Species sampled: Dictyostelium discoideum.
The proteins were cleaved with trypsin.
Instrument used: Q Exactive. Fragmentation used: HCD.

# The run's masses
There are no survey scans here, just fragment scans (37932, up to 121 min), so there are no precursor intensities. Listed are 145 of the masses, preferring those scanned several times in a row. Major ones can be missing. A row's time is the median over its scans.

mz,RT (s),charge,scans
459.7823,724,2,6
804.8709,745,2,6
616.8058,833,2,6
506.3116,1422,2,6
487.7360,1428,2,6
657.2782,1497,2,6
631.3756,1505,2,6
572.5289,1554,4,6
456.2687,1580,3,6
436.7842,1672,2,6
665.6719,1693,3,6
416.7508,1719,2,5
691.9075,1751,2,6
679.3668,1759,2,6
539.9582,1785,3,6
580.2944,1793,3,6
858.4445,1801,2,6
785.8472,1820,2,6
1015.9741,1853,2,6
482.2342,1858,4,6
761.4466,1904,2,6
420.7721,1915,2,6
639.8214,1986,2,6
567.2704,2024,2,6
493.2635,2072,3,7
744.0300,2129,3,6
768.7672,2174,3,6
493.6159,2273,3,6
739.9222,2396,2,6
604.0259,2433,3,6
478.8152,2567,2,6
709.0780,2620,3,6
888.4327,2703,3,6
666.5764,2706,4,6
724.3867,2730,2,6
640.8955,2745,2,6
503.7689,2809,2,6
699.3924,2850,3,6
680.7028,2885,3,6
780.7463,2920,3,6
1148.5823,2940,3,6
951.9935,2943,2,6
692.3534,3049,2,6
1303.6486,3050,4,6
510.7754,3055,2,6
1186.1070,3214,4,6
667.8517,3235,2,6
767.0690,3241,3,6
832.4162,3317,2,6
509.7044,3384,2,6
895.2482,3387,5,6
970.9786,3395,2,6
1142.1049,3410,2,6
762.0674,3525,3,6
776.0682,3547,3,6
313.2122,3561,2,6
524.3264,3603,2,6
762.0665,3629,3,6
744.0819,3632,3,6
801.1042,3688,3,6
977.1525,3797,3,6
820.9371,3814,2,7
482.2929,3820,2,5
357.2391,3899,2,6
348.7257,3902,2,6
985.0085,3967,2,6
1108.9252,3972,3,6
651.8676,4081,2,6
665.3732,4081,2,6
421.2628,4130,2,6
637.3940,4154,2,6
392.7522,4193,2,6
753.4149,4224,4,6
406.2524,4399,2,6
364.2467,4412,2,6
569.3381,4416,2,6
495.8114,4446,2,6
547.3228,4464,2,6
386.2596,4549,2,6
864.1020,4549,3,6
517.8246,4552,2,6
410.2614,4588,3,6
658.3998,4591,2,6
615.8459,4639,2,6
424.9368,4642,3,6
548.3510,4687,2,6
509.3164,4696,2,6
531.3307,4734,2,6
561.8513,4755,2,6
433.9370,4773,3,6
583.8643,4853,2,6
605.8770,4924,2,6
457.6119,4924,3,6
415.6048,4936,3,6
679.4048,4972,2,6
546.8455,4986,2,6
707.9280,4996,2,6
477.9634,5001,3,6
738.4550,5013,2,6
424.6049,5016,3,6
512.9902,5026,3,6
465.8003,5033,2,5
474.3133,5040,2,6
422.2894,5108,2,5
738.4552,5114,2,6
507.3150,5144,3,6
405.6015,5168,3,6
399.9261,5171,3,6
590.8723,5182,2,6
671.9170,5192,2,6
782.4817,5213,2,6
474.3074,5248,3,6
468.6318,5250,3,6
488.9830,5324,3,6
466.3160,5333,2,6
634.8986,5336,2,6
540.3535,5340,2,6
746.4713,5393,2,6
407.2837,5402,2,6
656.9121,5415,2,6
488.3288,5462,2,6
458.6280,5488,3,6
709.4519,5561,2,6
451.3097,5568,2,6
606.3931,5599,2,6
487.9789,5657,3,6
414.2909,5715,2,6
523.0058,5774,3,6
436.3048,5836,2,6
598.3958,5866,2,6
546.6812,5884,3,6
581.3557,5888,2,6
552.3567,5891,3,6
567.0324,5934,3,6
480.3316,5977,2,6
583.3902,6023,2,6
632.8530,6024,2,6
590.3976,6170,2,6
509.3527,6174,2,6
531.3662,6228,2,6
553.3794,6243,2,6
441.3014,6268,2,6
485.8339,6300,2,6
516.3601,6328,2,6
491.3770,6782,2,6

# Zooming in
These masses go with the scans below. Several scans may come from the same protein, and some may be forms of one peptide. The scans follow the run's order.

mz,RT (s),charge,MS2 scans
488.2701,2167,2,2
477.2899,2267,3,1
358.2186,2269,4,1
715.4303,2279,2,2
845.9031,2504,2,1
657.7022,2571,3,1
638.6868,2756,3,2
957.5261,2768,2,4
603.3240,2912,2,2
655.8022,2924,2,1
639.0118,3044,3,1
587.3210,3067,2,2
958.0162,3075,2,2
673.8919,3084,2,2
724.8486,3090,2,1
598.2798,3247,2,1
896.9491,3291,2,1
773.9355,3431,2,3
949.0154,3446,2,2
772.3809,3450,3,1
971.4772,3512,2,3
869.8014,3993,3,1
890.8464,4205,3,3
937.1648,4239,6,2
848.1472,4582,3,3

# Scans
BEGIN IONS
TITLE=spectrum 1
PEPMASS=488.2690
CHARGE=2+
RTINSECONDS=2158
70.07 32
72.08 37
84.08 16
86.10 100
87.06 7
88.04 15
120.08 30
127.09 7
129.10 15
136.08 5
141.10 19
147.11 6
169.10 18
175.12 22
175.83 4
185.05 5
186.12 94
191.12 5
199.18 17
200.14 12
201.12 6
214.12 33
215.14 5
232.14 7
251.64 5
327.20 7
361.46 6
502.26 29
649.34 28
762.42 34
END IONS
Ranking: {"NVLFPTER": "weak, 60%"}
Matched peaks: y1 175.12 | y4 502.26 | y4 2+ 251.64 | y5 649.34 | y6 762.42 | b2 214.12 | b3 327.20 | a1 87.06 | a2 186.12 | Imm-P 70.07 | Imm-V 72.08 | Imm-L/I 86.10 | Imm-F 120.08

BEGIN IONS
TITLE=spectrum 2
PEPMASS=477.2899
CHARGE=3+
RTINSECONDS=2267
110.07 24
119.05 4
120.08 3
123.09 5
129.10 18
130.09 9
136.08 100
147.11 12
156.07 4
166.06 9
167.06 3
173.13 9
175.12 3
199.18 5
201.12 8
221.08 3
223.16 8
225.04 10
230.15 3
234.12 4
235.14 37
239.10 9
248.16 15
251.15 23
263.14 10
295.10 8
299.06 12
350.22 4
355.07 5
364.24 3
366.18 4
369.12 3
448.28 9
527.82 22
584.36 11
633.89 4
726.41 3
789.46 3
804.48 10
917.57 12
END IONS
Ranking: {"YVIHIDKLTVTK": "very strong, 99%"}
Matched peaks: y1 147.11 | y2 248.16 | y4 448.28 | y7 804.48 | y8 917.57 | y9 2+ 527.82 | y10 2+ 584.36 | y11 2+ 633.89 | b2 263.14 | y1-H2O 129.10 | y1-NH3 130.09 | y2-H2O 230.15 | a2 235.14 | internal TV-CO 173.13 | internal TV 201.12 | internal IH-CO 223.16 | internal IH 251.15 | internal VIH 350.22 | internal IHI 364.24 | Imm-H 110.07 | Imm-Y 136.08

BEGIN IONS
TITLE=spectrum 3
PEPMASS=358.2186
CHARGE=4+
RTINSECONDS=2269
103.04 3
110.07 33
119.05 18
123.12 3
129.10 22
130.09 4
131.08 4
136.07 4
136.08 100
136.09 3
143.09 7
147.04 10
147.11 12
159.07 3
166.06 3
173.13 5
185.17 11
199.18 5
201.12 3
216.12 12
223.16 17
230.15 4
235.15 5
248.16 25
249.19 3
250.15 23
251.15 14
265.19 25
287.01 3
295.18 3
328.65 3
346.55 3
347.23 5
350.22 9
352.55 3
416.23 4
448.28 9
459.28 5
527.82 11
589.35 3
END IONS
The same neutral mass as scan 2, in a different charge state and at about the same time. The peaks in common include scan 2's y1, y2, y4 and y9 2+.
Ranking: {"YVIHIDKLTVTK": "strong, 90%"}
Matched peaks: y1 147.11 | y2 248.16 | y3 347.23 | y4 448.28 | y9 2+ 527.82 | y1-H2O 129.10 | y1-NH3 130.09 | y2-H2O 230.15 | a2 235.15 | internal TV-CO 173.13 | internal TV 201.12 | internal IH-CO 223.16 | internal IH 251.15 | Imm-H 110.07 | Imm-Y 136.08

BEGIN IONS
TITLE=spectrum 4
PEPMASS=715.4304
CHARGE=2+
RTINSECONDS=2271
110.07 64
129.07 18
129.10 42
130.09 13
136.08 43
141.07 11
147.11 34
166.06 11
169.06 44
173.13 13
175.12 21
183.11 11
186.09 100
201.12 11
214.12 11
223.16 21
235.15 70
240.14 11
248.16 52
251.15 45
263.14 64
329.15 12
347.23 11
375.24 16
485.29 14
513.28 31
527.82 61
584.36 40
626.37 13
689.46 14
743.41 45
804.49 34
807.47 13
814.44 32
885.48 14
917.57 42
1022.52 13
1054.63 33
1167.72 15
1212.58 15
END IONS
Same neutral mass as scan 3, in a different charge state and at about the same time. Shared peaks include that scan's y1, y2, y3 and y9 2+.
Ranking: {"YVIHIDKLTVTK": "very strong, 99%"}
Matched peaks: y1 147.11 | y2 248.16 | y3 347.23 | y6 689.46 | y7 804.49 | y8 917.57 | y9 1054.63 | y9 2+ 527.82 | y10 1167.72 | y10 2+ 584.36 | b2 263.14 | b4 513.28 | b5 626.37 | y1-H2O 129.10 | y1-NH3 130.09 | a2 235.15 | a4 485.29 | internal TV-CO 173.13 | internal TV-H2O 183.11 | internal TV 201.12 | internal IH-CO 223.16 | internal IH 251.15 | Imm-H 110.07 | Imm-Y 136.08

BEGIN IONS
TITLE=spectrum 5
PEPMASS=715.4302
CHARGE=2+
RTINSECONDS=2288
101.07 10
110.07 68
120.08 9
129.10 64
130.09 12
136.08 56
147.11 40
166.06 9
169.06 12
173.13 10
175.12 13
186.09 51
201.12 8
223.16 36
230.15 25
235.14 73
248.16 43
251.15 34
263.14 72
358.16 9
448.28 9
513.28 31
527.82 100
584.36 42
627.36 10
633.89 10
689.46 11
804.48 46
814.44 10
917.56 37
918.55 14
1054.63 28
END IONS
The same precursor as scan 4 and at about the same time. The peaks in common include that scan's y1, y2, y6, y7, y8, y9, y9 2+ and y10 2+.
Ranking: {"YVIHIDKLTVTK": "very strong, 99%"}
Matched peaks: y1 147.11 | y2 248.16 | y4 448.28 | y6 689.46 | y7 804.48 | y8 917.56 | y9 1054.63 | y9 2+ 527.82 | y10 2+ 584.36 | y11 2+ 633.89 | b2 263.14 | b4 513.28 | y1-H2O 129.10 | y1-NH3 130.09 | y2-H2O 230.15 | a2 235.14 | internal TV-CO 173.13 | internal TV 201.12 | internal IH-CO 223.16 | internal IH 251.15 | Imm-H 110.07 | Imm-Y 136.08

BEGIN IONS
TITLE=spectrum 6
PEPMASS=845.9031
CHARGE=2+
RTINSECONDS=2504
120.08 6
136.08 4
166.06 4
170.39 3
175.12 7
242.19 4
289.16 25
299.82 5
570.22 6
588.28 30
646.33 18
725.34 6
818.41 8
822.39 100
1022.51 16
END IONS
Ranking: {"VDFSGYSIPHPSDNR": "strong, 90%"}
Matched peaks: y1 175.12 | y2 289.16 | y5 588.28 | y6 725.34 | y7 822.39 | y9 1022.51 | Imm-F 120.08 | Imm-Y 136.08

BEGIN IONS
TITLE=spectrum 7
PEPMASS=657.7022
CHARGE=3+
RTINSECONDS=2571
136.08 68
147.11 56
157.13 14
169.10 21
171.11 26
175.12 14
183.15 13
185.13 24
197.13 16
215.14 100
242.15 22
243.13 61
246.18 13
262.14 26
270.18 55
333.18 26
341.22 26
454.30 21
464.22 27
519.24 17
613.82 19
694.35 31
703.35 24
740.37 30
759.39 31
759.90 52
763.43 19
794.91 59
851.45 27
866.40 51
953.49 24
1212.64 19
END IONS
Ranking: {"IGVLALQGGFKEHVEM(ox)VK": "strong, 90%"}
Matched peaks: y1 147.11 | y2 246.18 | y13 2+ 759.39 | y14 2+ 794.91 | y15 2+ 851.45 | b2 171.11 | b3 270.18 | b5 454.30 | y11-CH4SO 1212.64 | y12-NH3 2+ 694.35 | internal GVLA 341.22 | y13 2+ isotope 759.90

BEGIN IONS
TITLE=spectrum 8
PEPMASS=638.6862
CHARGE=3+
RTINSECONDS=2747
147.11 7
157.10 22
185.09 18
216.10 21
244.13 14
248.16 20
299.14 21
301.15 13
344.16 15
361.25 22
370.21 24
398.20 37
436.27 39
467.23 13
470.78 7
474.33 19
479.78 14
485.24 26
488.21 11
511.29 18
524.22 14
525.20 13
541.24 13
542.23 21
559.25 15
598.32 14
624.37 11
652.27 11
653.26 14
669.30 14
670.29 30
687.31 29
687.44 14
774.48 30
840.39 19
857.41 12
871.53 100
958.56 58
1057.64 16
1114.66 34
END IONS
Ranking: {"TNGNTAQIGVSPSNVILTK": "very strong, 99%"}
Matched peaks: y1 147.11 | y2 248.16 | y3 361.25 | y4 474.33 | y6 687.44 | y7 774.48 | y8 871.53 | y8 2+ 436.27 | y9 958.56 | y9 2+ 479.78 | y10 1057.64 | y11 1114.66 | b2 216.10 | b5 488.21 | b6 559.25 | b7 687.31 | b9 857.41 | y9-H2O 2+ 470.78 | b6-H2O 541.24 | b6-NH3 542.23 | b7-H2O 669.30 | b7-NH3 670.29 | b9-NH3 840.39 | internal GV 157.10 | internal SP 185.09 | internal GVS 244.13 | internal PSN 299.14 | internal TAQ 301.15 | internal GNTA 344.16 | internal AQIG 370.21 | internal PSNV 398.20 | internal PSNVI 511.29 | internal PSNVIL 624.37

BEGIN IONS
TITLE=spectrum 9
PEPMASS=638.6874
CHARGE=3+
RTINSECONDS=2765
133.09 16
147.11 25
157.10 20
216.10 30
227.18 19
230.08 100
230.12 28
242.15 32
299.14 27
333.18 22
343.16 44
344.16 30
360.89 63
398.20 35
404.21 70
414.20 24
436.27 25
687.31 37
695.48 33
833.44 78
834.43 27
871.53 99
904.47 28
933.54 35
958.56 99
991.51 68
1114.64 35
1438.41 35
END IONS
Same precursor as scan 8 and at about the same time. The peaks in common include scan 8's b2, b7, y1, y8, y8 2+, y9 and y11.
Ranking: {"TNGNTAQIGVSPSNVILTK": "strong, 90%"}
Matched peaks: y1 147.11 | y8 871.53 | y8 2+ 436.27 | y9 958.56 | y11 1114.64 | b2 216.10 | b7 687.31 | internal PSN 299.14 | internal PSNV 398.20

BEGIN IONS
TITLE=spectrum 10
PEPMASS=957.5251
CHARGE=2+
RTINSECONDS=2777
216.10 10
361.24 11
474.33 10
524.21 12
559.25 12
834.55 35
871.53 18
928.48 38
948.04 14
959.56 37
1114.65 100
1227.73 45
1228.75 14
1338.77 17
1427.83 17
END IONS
Same neutral mass as scan 8, in a different charge state and at about the same time. The peaks in common include scan 8's b2, b6, y3, y4, y8 and y11.
Ranking: {"TNGNTAQIGVSPSNVILTK": "strong, 90%"}
Matched peaks: y3 361.24 | y4 474.33 | y8 871.53 | y11 1114.65 | y12 1227.73 | b2 216.10 | b6 559.25 | y13-NH3 1338.77

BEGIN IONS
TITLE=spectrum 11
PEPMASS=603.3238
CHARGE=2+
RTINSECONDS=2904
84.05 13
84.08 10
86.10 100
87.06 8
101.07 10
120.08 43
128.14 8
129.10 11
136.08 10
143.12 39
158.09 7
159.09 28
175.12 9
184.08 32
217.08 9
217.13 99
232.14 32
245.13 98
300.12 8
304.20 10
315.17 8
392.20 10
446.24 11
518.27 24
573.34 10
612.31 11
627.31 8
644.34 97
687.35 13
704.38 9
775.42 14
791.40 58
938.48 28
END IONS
Ranking: {"GIPFFPTNQGK": "very strong, 99%"}
Matched peaks: y4 446.24 | y6 644.34 | y7 791.40 | y8 938.48 | y9 2+ 518.27 | y1-H2O 129.10 | y3-NH3 315.17 | y6-NH3 627.31 | a2 143.12 | internal PF-CO 217.13 | internal PF 245.13 | internal PFF 392.20 | Imm-Q-NH3 84.05 | Imm-K-NH3 84.08 | Imm-L/I 86.10 | Imm-N 87.06 | Imm-Q 101.07 | Imm-F 120.08

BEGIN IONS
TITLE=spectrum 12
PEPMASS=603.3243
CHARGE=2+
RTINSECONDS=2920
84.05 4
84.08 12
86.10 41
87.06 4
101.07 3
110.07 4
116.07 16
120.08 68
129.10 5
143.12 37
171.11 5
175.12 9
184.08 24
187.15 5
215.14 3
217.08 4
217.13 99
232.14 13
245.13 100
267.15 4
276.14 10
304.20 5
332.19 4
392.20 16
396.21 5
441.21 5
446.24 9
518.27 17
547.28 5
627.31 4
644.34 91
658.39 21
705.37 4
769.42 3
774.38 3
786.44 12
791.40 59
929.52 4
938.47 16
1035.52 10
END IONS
The same precursor as scan 11 and at about the same time. Shared peaks include scan 11's y4, y6, y7, y8 and y9 2+.
Ranking: {"GIPFFPTNQGK": "very strong, 99%"}
Matched peaks: y3 332.19 | y4 446.24 | y5 547.28 | y6 644.34 | y7 791.40 | y7 2+ 396.21 | y8 938.47 | y9 1035.52 | y9 2+ 518.27 | b2 171.11 | y1-H2O 129.10 | y6-NH3 627.31 | y7-NH3 774.38 | a2 143.12 | internal PF-CO 217.13 | internal PF 245.13 | internal PFF 392.20 | internal PTNQ 441.21 | Imm-Q-NH3 84.05 | Imm-K-NH3 84.08 | Imm-L/I 86.10 | Imm-N 87.06 | Imm-Q 101.07 | Imm-F 120.08

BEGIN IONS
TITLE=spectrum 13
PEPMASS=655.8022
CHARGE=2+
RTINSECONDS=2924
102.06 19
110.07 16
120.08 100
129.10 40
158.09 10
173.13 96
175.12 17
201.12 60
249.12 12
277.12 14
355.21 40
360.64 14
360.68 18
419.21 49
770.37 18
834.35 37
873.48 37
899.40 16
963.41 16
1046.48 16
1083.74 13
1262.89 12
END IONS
Ranking: {"SLFEWNDPM(ox)R": "strong, 85%"}
Matched peaks: y1 175.12 | y3 419.21 | y6 834.35 | y7 963.41 | b2 201.12 | y1-NH3 158.09 | y3-CH4SO 355.21 | y7-CH4SO 899.40 | a2 173.13 | internal FE-CO 249.12 | internal FE 277.12 | Imm-E 102.06 | Imm-F 120.08

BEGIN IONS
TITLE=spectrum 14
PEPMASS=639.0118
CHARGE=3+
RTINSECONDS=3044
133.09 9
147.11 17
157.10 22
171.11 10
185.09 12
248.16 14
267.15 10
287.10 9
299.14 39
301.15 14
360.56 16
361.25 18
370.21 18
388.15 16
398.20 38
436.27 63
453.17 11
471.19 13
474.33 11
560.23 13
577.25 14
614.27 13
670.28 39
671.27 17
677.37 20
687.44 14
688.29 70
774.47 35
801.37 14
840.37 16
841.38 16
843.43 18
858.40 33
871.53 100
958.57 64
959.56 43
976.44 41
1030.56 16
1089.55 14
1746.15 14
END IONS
Compared with scan 9, this peptide measures about 0.97 Da heavier. Shared peaks include scan 9's y1, y8, y8 2+ and y9. Shifted by that mass: scan 9's b7 to 688.29.
Ranking: {"TN(deam)GNTAQIGVSPSNVILTK": "strong, 85%", "TNGN(deam)TAQIGVSPSNVILTK": "very weak, 10%"}
The site of the modification is ambiguous.
Matched peaks under the best match: y1 147.11 | y2 248.16 | y3 361.25 | y4 474.33 | y6 687.44 | y7 774.47 | y8 871.53 | y8 2+ 436.27 | y9 958.57 | b4 388.15 | b6 560.23 | b7 688.29 | b8 801.37 | b9 858.40 | b5-H2O 471.19 | b7-H2O 670.28 | b7-NH3 671.27 | internal GV 157.10 | internal IG 171.11 | internal SP 185.09 | internal N(deam)GN 287.10 | internal PSN 299.14 | internal TAQ 301.15 | internal AQIG 370.21 | internal PSNV 398.20

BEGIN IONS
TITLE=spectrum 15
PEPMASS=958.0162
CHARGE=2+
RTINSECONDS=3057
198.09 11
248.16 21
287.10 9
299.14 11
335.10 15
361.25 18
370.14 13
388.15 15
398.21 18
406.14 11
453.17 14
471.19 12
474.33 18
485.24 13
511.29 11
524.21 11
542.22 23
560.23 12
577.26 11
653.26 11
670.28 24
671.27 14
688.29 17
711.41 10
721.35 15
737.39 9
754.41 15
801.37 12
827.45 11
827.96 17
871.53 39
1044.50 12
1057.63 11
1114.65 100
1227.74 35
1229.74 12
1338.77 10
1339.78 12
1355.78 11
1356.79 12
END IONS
Same neutral mass as scan 14, at another charge and at about the same time. Shared peaks include that scan's b4, b6, b7, b8, y2, y3, y4 and y8.
Ranking: {"TN(deam)GNTAQIGVSPSNVILTK": "weak, 55%", "TNGN(deam)TAQIGVSPSNVILTK": "weak, 45%"}
The site of the modification is ambiguous.
Matched peaks under the best match: y2 248.16 | y3 361.25 | y4 474.33 | y8 871.53 | y10 1057.63 | y11 1114.65 | y12 1227.74 | y13 1355.78 | b4 388.15 | b6 560.23 | b7 688.29 | b8 801.37 | b11 1044.50 | y13-NH3 1338.77 | b4-H2O 370.14 | b5-H2O 471.19 | b6-H2O 542.22 | b7-H2O 670.28 | b7-NH3 671.27 | internal N(deam)GN 287.10 | internal PSN 299.14 | internal PSNV 398.21 | internal PSNVI 511.29 | y13-NH3 isotope 1339.78 | y13 isotope 1356.79

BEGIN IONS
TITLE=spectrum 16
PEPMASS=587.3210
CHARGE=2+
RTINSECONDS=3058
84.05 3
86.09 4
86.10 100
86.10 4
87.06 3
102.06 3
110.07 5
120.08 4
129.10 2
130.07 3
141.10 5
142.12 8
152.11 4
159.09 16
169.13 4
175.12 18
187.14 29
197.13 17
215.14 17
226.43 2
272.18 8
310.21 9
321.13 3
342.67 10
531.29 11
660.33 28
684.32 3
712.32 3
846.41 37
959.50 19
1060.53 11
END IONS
Ranking: {"LTLWEQIDR": "very strong, 99%"}
Matched peaks: y1 175.12 | y4 531.29 | y5 660.33 | y6 846.41 | y7 959.50 | b2 215.14 | b2-H2O 197.13 | b3-H2O 310.21 | a2 187.14 | Imm-E-H2O 84.05 | Imm-L/I 86.10 | Imm-E 102.06 | Imm-W 159.09

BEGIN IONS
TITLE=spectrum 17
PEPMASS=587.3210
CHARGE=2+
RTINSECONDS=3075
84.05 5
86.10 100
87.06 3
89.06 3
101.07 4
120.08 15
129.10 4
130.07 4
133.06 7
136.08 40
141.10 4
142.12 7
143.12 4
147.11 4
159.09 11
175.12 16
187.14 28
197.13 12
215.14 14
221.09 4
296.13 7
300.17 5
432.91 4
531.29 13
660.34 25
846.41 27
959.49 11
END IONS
Same precursor as scan 16 and at about the same time. Shared peaks include scan 16's b2, y1, y4, y5, y6 and y7.
Ranking: {"LTLWEQIDR": "very strong, 99%"}
Matched peaks: y1 175.12 | y4 531.29 | y5 660.34 | y6 846.41 | y7 959.49 | b2 215.14 | b2-H2O 197.13 | a2 187.14 | internal LW 300.17 | Imm-E-H2O 84.05 | Imm-L/I 86.10 | Imm-Q 101.07 | Imm-W 159.09

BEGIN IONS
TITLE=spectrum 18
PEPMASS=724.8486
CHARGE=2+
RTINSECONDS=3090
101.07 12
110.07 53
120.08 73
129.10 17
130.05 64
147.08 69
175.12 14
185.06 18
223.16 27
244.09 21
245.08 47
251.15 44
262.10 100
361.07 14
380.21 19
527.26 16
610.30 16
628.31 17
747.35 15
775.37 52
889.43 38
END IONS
Ranking: {"HIFETFNNALDQ": "very strong, 99%"}
Matched peaks: y1 147.08 | y2 262.10 | b2 251.15 | b4 527.26 | b5 628.31 | b6 775.37 | b7 889.43 | y1-NH3 130.05 | y2-H2O 244.09 | y2-NH3 245.08 | b3-H2O 380.21 | b5-H2O 610.30 | a2 223.16 | Imm-Q 101.07 | Imm-H 110.07 | Imm-F 120.08

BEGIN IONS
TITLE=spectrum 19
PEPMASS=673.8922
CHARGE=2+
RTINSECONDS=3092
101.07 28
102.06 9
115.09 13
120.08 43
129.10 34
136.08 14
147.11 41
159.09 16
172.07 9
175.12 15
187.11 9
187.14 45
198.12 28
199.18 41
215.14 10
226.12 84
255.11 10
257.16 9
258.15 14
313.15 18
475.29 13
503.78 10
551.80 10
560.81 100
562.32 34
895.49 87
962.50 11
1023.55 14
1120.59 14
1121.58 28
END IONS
Ranking: {"LLPQSFVSSLQK": "very strong, 99%"}
Matched peaks: y1 147.11 | y4 475.29 | y5 562.32 | y8 895.49 | y9 1023.55 | y10 1120.59 | y10 2+ 560.81 | y1-H2O 129.10 | y2-H2O 257.16 | y2-NH3 258.15 | y10-H2O 2+ 551.80 | a2 199.18 | internal VS 187.11 | internal PQ-CO 198.12 | internal PQ 226.12 | internal PQS 313.15 | Imm-Q 101.07 | Imm-F 120.08

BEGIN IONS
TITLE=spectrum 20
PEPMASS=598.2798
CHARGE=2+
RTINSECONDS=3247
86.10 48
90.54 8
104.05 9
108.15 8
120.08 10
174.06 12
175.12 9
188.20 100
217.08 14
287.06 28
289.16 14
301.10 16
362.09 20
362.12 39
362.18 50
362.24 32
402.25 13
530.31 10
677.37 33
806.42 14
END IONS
Ranking: {"(ac)-MTDEFQINR": "very strong, 99%"}
Matched peaks: y1 175.12 | y2 289.16 | y3 402.25 | y4 530.31 | y5 677.37 | y6 806.42 | b1 174.06 | Imm-L/I 86.10 | Imm-M 104.05 | Imm-F 120.08

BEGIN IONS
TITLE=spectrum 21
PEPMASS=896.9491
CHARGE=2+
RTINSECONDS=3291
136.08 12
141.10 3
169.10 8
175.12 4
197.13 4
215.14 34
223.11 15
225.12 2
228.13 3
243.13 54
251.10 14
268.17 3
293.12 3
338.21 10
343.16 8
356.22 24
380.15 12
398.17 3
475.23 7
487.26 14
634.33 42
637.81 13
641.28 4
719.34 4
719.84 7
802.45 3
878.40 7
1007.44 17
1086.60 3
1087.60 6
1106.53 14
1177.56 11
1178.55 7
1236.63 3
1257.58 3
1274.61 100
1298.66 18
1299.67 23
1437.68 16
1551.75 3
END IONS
Ranking: {"EIIYPAVEEDFPTNR": "very strong, 99%"}
Matched peaks: y1 175.12 | y4 487.26 | y5 634.33 | y7 878.40 | y8 1007.44 | y9 1106.53 | y10 1177.56 | y11 1274.61 | y11 2+ 637.81 | y12 1437.68 | y12 2+ 719.34 | b2 243.13 | b3 356.22 | y11-NH3 1257.58 | b2-H2O 225.12 | b3-H2O 338.21 | a2 215.14 | internal PA-CO 141.10 | internal PA 169.10 | internal PAV 268.17 | internal PAVEED 641.28 | Imm-Y 136.08

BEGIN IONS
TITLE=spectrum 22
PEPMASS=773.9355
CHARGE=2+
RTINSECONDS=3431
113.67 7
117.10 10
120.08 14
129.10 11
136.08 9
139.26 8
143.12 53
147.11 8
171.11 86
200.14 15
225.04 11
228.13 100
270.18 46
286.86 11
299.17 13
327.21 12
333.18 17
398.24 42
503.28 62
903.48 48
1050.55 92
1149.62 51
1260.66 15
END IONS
Ranking: {"AVVQVFEGTIGIDAK": "very strong, 99%"}
Matched peaks: y1 147.11 | y3 333.18 | y5 503.28 | y9 903.48 | y10 1050.55 | y11 1149.62 | b2 171.11 | b3 270.18 | b4 398.24 | y1-H2O 129.10 | y2-H2O 200.14 | y12-NH3 1260.66 | a2 143.12 | internal VQ 228.13 | Imm-F 120.08

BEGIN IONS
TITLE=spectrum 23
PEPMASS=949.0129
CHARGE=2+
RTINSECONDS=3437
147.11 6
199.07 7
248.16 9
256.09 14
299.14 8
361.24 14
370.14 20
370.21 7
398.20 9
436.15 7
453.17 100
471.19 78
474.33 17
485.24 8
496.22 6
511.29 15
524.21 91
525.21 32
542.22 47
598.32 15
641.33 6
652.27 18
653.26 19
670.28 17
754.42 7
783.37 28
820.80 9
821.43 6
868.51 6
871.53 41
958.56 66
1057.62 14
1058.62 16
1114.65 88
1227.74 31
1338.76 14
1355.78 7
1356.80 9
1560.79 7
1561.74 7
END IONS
Compared with scan 10, this peptide measures about 17.02 Da lighter. Recurring here: that scan's y3, y4, y8, y11 and y12. Moved by the same mass: scan 10's b2 to 199.07, b6 to 542.22.
Ranking: {"TN(-nh3)GNTAQIGVSPSNVILTK": "moderate, 70%"}
Matched peaks: y1 147.11 | y2 248.16 | y3 361.24 | y4 474.33 | y8 871.53 | y9 958.56 | y10 1057.62 | y11 1114.65 | y12 1227.74 | y13 1355.78 | b2 199.07 | b3 256.09 | b4 370.14 | b5 471.19 | b6 542.22 | b7 670.28 | b8 783.37 | y13-NH3 1338.76 | b5-H2O 453.17 | b6-H2O 524.21 | b7-H2O 652.27 | b7-NH3 653.26 | internal PSN 299.14 | internal AQIG 370.21 | internal PSNV 398.20 | internal PSNVI 511.29 | y10 isotope 1058.62

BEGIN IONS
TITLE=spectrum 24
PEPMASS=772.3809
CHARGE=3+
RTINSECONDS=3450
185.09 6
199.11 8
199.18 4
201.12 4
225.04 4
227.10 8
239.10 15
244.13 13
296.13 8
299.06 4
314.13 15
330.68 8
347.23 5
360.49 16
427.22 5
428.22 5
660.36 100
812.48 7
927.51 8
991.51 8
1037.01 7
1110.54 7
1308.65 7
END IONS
Ranking: {"VGSPEFDKFYEDLQPSELSK": "weak, 60%"}
Matched peaks: y3 347.23 | y6 660.36 | y6 2+ 330.68 | b3 244.13 | internal SP 185.09 | internal PE-CO 199.11 | internal LS 201.12 | internal PE 227.10 | internal SPE-H2O 296.13 | internal SPE 314.13 | internal PSEL 427.22

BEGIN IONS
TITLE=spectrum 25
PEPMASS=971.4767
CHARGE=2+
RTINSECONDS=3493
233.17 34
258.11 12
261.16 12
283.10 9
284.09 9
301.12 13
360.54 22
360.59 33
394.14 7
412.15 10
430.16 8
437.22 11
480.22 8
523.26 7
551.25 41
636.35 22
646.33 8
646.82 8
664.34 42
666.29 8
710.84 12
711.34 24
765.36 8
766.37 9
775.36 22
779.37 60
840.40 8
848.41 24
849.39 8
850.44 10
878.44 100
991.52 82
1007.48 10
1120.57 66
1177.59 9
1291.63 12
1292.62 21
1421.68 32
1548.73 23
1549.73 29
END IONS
Ranking: unassigned

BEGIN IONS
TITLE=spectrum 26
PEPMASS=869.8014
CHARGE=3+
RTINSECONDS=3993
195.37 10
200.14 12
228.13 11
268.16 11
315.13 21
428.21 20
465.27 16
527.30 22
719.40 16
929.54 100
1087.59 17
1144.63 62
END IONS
Ranking: {"SGTISSGELQYLNIGGTPLGIETATK": "weak, 60%"}
Matched peaks: y7 719.40 | y9 929.54 | y9 2+ 465.27 | y11 1087.59 | y12 1144.63 | b5-H2O 428.21 | internal LN-CO 200.14 | internal LN 228.13 | internal PLG 268.16

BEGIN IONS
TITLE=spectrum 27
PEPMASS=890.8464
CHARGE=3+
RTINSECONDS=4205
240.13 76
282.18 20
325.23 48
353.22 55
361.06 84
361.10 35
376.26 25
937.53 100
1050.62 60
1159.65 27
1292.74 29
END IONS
Ranking: {"APAILDVIDKENVEIIGEYIVTKK": "strong, 90%"}
Matched peaks: y3 376.26 | y8 937.53 | y9 1050.62 | y11 1292.74 | y20 2+ 1159.65 | b3 240.13 | b4 353.22 | internal PAI 282.18

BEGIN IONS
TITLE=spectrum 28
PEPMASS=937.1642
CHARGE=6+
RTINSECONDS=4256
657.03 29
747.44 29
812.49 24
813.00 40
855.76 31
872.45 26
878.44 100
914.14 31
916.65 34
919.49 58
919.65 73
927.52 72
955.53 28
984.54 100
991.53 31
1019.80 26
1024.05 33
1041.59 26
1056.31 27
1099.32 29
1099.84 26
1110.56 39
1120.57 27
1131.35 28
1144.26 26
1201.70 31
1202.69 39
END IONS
Ranking: no reliable match

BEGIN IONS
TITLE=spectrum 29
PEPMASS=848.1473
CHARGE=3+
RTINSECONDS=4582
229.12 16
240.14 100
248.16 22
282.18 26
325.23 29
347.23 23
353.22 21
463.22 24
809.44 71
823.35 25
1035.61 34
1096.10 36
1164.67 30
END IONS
Compared with scan 27, the neutral mass is about 128.10 Da lighter. Recurring here: that scan's b3 and b4. Moved by the same mass: that scan's y3 to 248.16 (y2 here), y8 to 809.44 (y7 here), y11 to 1164.67 (y10 here).
Ranking: {"APAILDVIDKENVEIIGEYIVTK": "strong, 90%"}
Matched peaks: y2 248.16 | y3 347.23 | y7 809.44 | y9 1035.61 | y10 1164.67 | b3 240.14 | b4 353.22 | a4 325.23 | internal LD 229.12 | internal PAI 282.18 | internal IGEY 463.22

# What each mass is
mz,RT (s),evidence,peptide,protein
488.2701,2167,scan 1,NVLFPTER (uncertain),"cxdA, if the peptide is right"
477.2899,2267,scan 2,YVIHIDKLTVTK,rpl26
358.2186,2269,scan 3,YVIHIDKLTVTK,rpl26
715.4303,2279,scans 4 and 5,YVIHIDKLTVTK,rpl26
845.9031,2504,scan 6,VDFSGYSIPHPSDNR,rpc19
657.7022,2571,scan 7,IGVLALQGGFKEHVEM(ox)VK,pdx2
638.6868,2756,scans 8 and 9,TNGNTAQIGVSPSNVILTK,rpl26
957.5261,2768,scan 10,TNGNTAQIGVSPSNVILTK,rpl26
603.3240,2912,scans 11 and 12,GIPFFPTNQGK,Uncharacterized protein (Q54IC2)
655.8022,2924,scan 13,SLFEWNDPM(ox)R,pefB
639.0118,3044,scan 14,TN(deam)GNTAQIGVSPSNVILTK (site uncertain),rpl26
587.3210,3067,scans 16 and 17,LTLWEQIDR,Uncharacterized protein (Q54IC2)
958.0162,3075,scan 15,TN(deam)GNTAQIGVSPSNVILTK (site uncertain),rpl26
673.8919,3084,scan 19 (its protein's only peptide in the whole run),LLPQSFVSSLQK,DDB_G0286171 (rests on one peptide)
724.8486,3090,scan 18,HIFETFNNALDQ,rpc19
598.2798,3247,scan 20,(ac)-MTDEFQINR,Uncharacterized protein (Q54IC2)
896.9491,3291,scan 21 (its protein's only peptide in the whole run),EIIYPAVEEDFPTNR,DDB_G0285471 (rests on one peptide)
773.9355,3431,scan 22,AVVQVFEGTIGIDAK,vatB
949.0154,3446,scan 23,TN(-nh3)GNTAQIGVSPSNVILTK (uncertain),"rpl26, if the peptide is right"
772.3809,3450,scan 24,VGSPEFDKFYEDLQPSELSK (uncertain),"cxdA, if the peptide is right"
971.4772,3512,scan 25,unknown,-
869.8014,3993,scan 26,SGTISSGELQYLNIGGTPLGIETATK (uncertain),"pefB, if the peptide is right"
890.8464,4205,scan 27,APAILDVIDKENVEIIGEYIVTKK,pdx2
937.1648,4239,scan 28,unknown,-
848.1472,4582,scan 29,APAILDVIDKENVEIIGEYIVTK,pdx2

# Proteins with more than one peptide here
- Scans 2, 3, 4, 5, 8, 9, 10, 14 and 15: 2 peptides of Large ribosomal subunit protein uL24 (rpl26, Q54QM8). These scans cover residues 77-107 of its 139 residues. Scan 23 may belong here too.
- Scans 6 and 18: 2 peptides of DNA-directed RNA polymerases I and III subunit rpc19 (rpc19, Q54ES6). These scans cover residues 61-75 and 105-116 of its 116 residues.
- Scans 7, 27 and 29: 3 peptides of Probable pyridoxal 5'-phosphate synthase subunit pdx2 (pdx2, Q54J48). These scans cover residues 12-29 and 176-199 of its 248 residues.
- Scans 11, 12, 16, 17 and 20: 3 peptides of Uncharacterized protein (DDB_G0288847, Q54IC2). These scans cover residues 1-9, 65-75 and 79-87 of its 105 residues.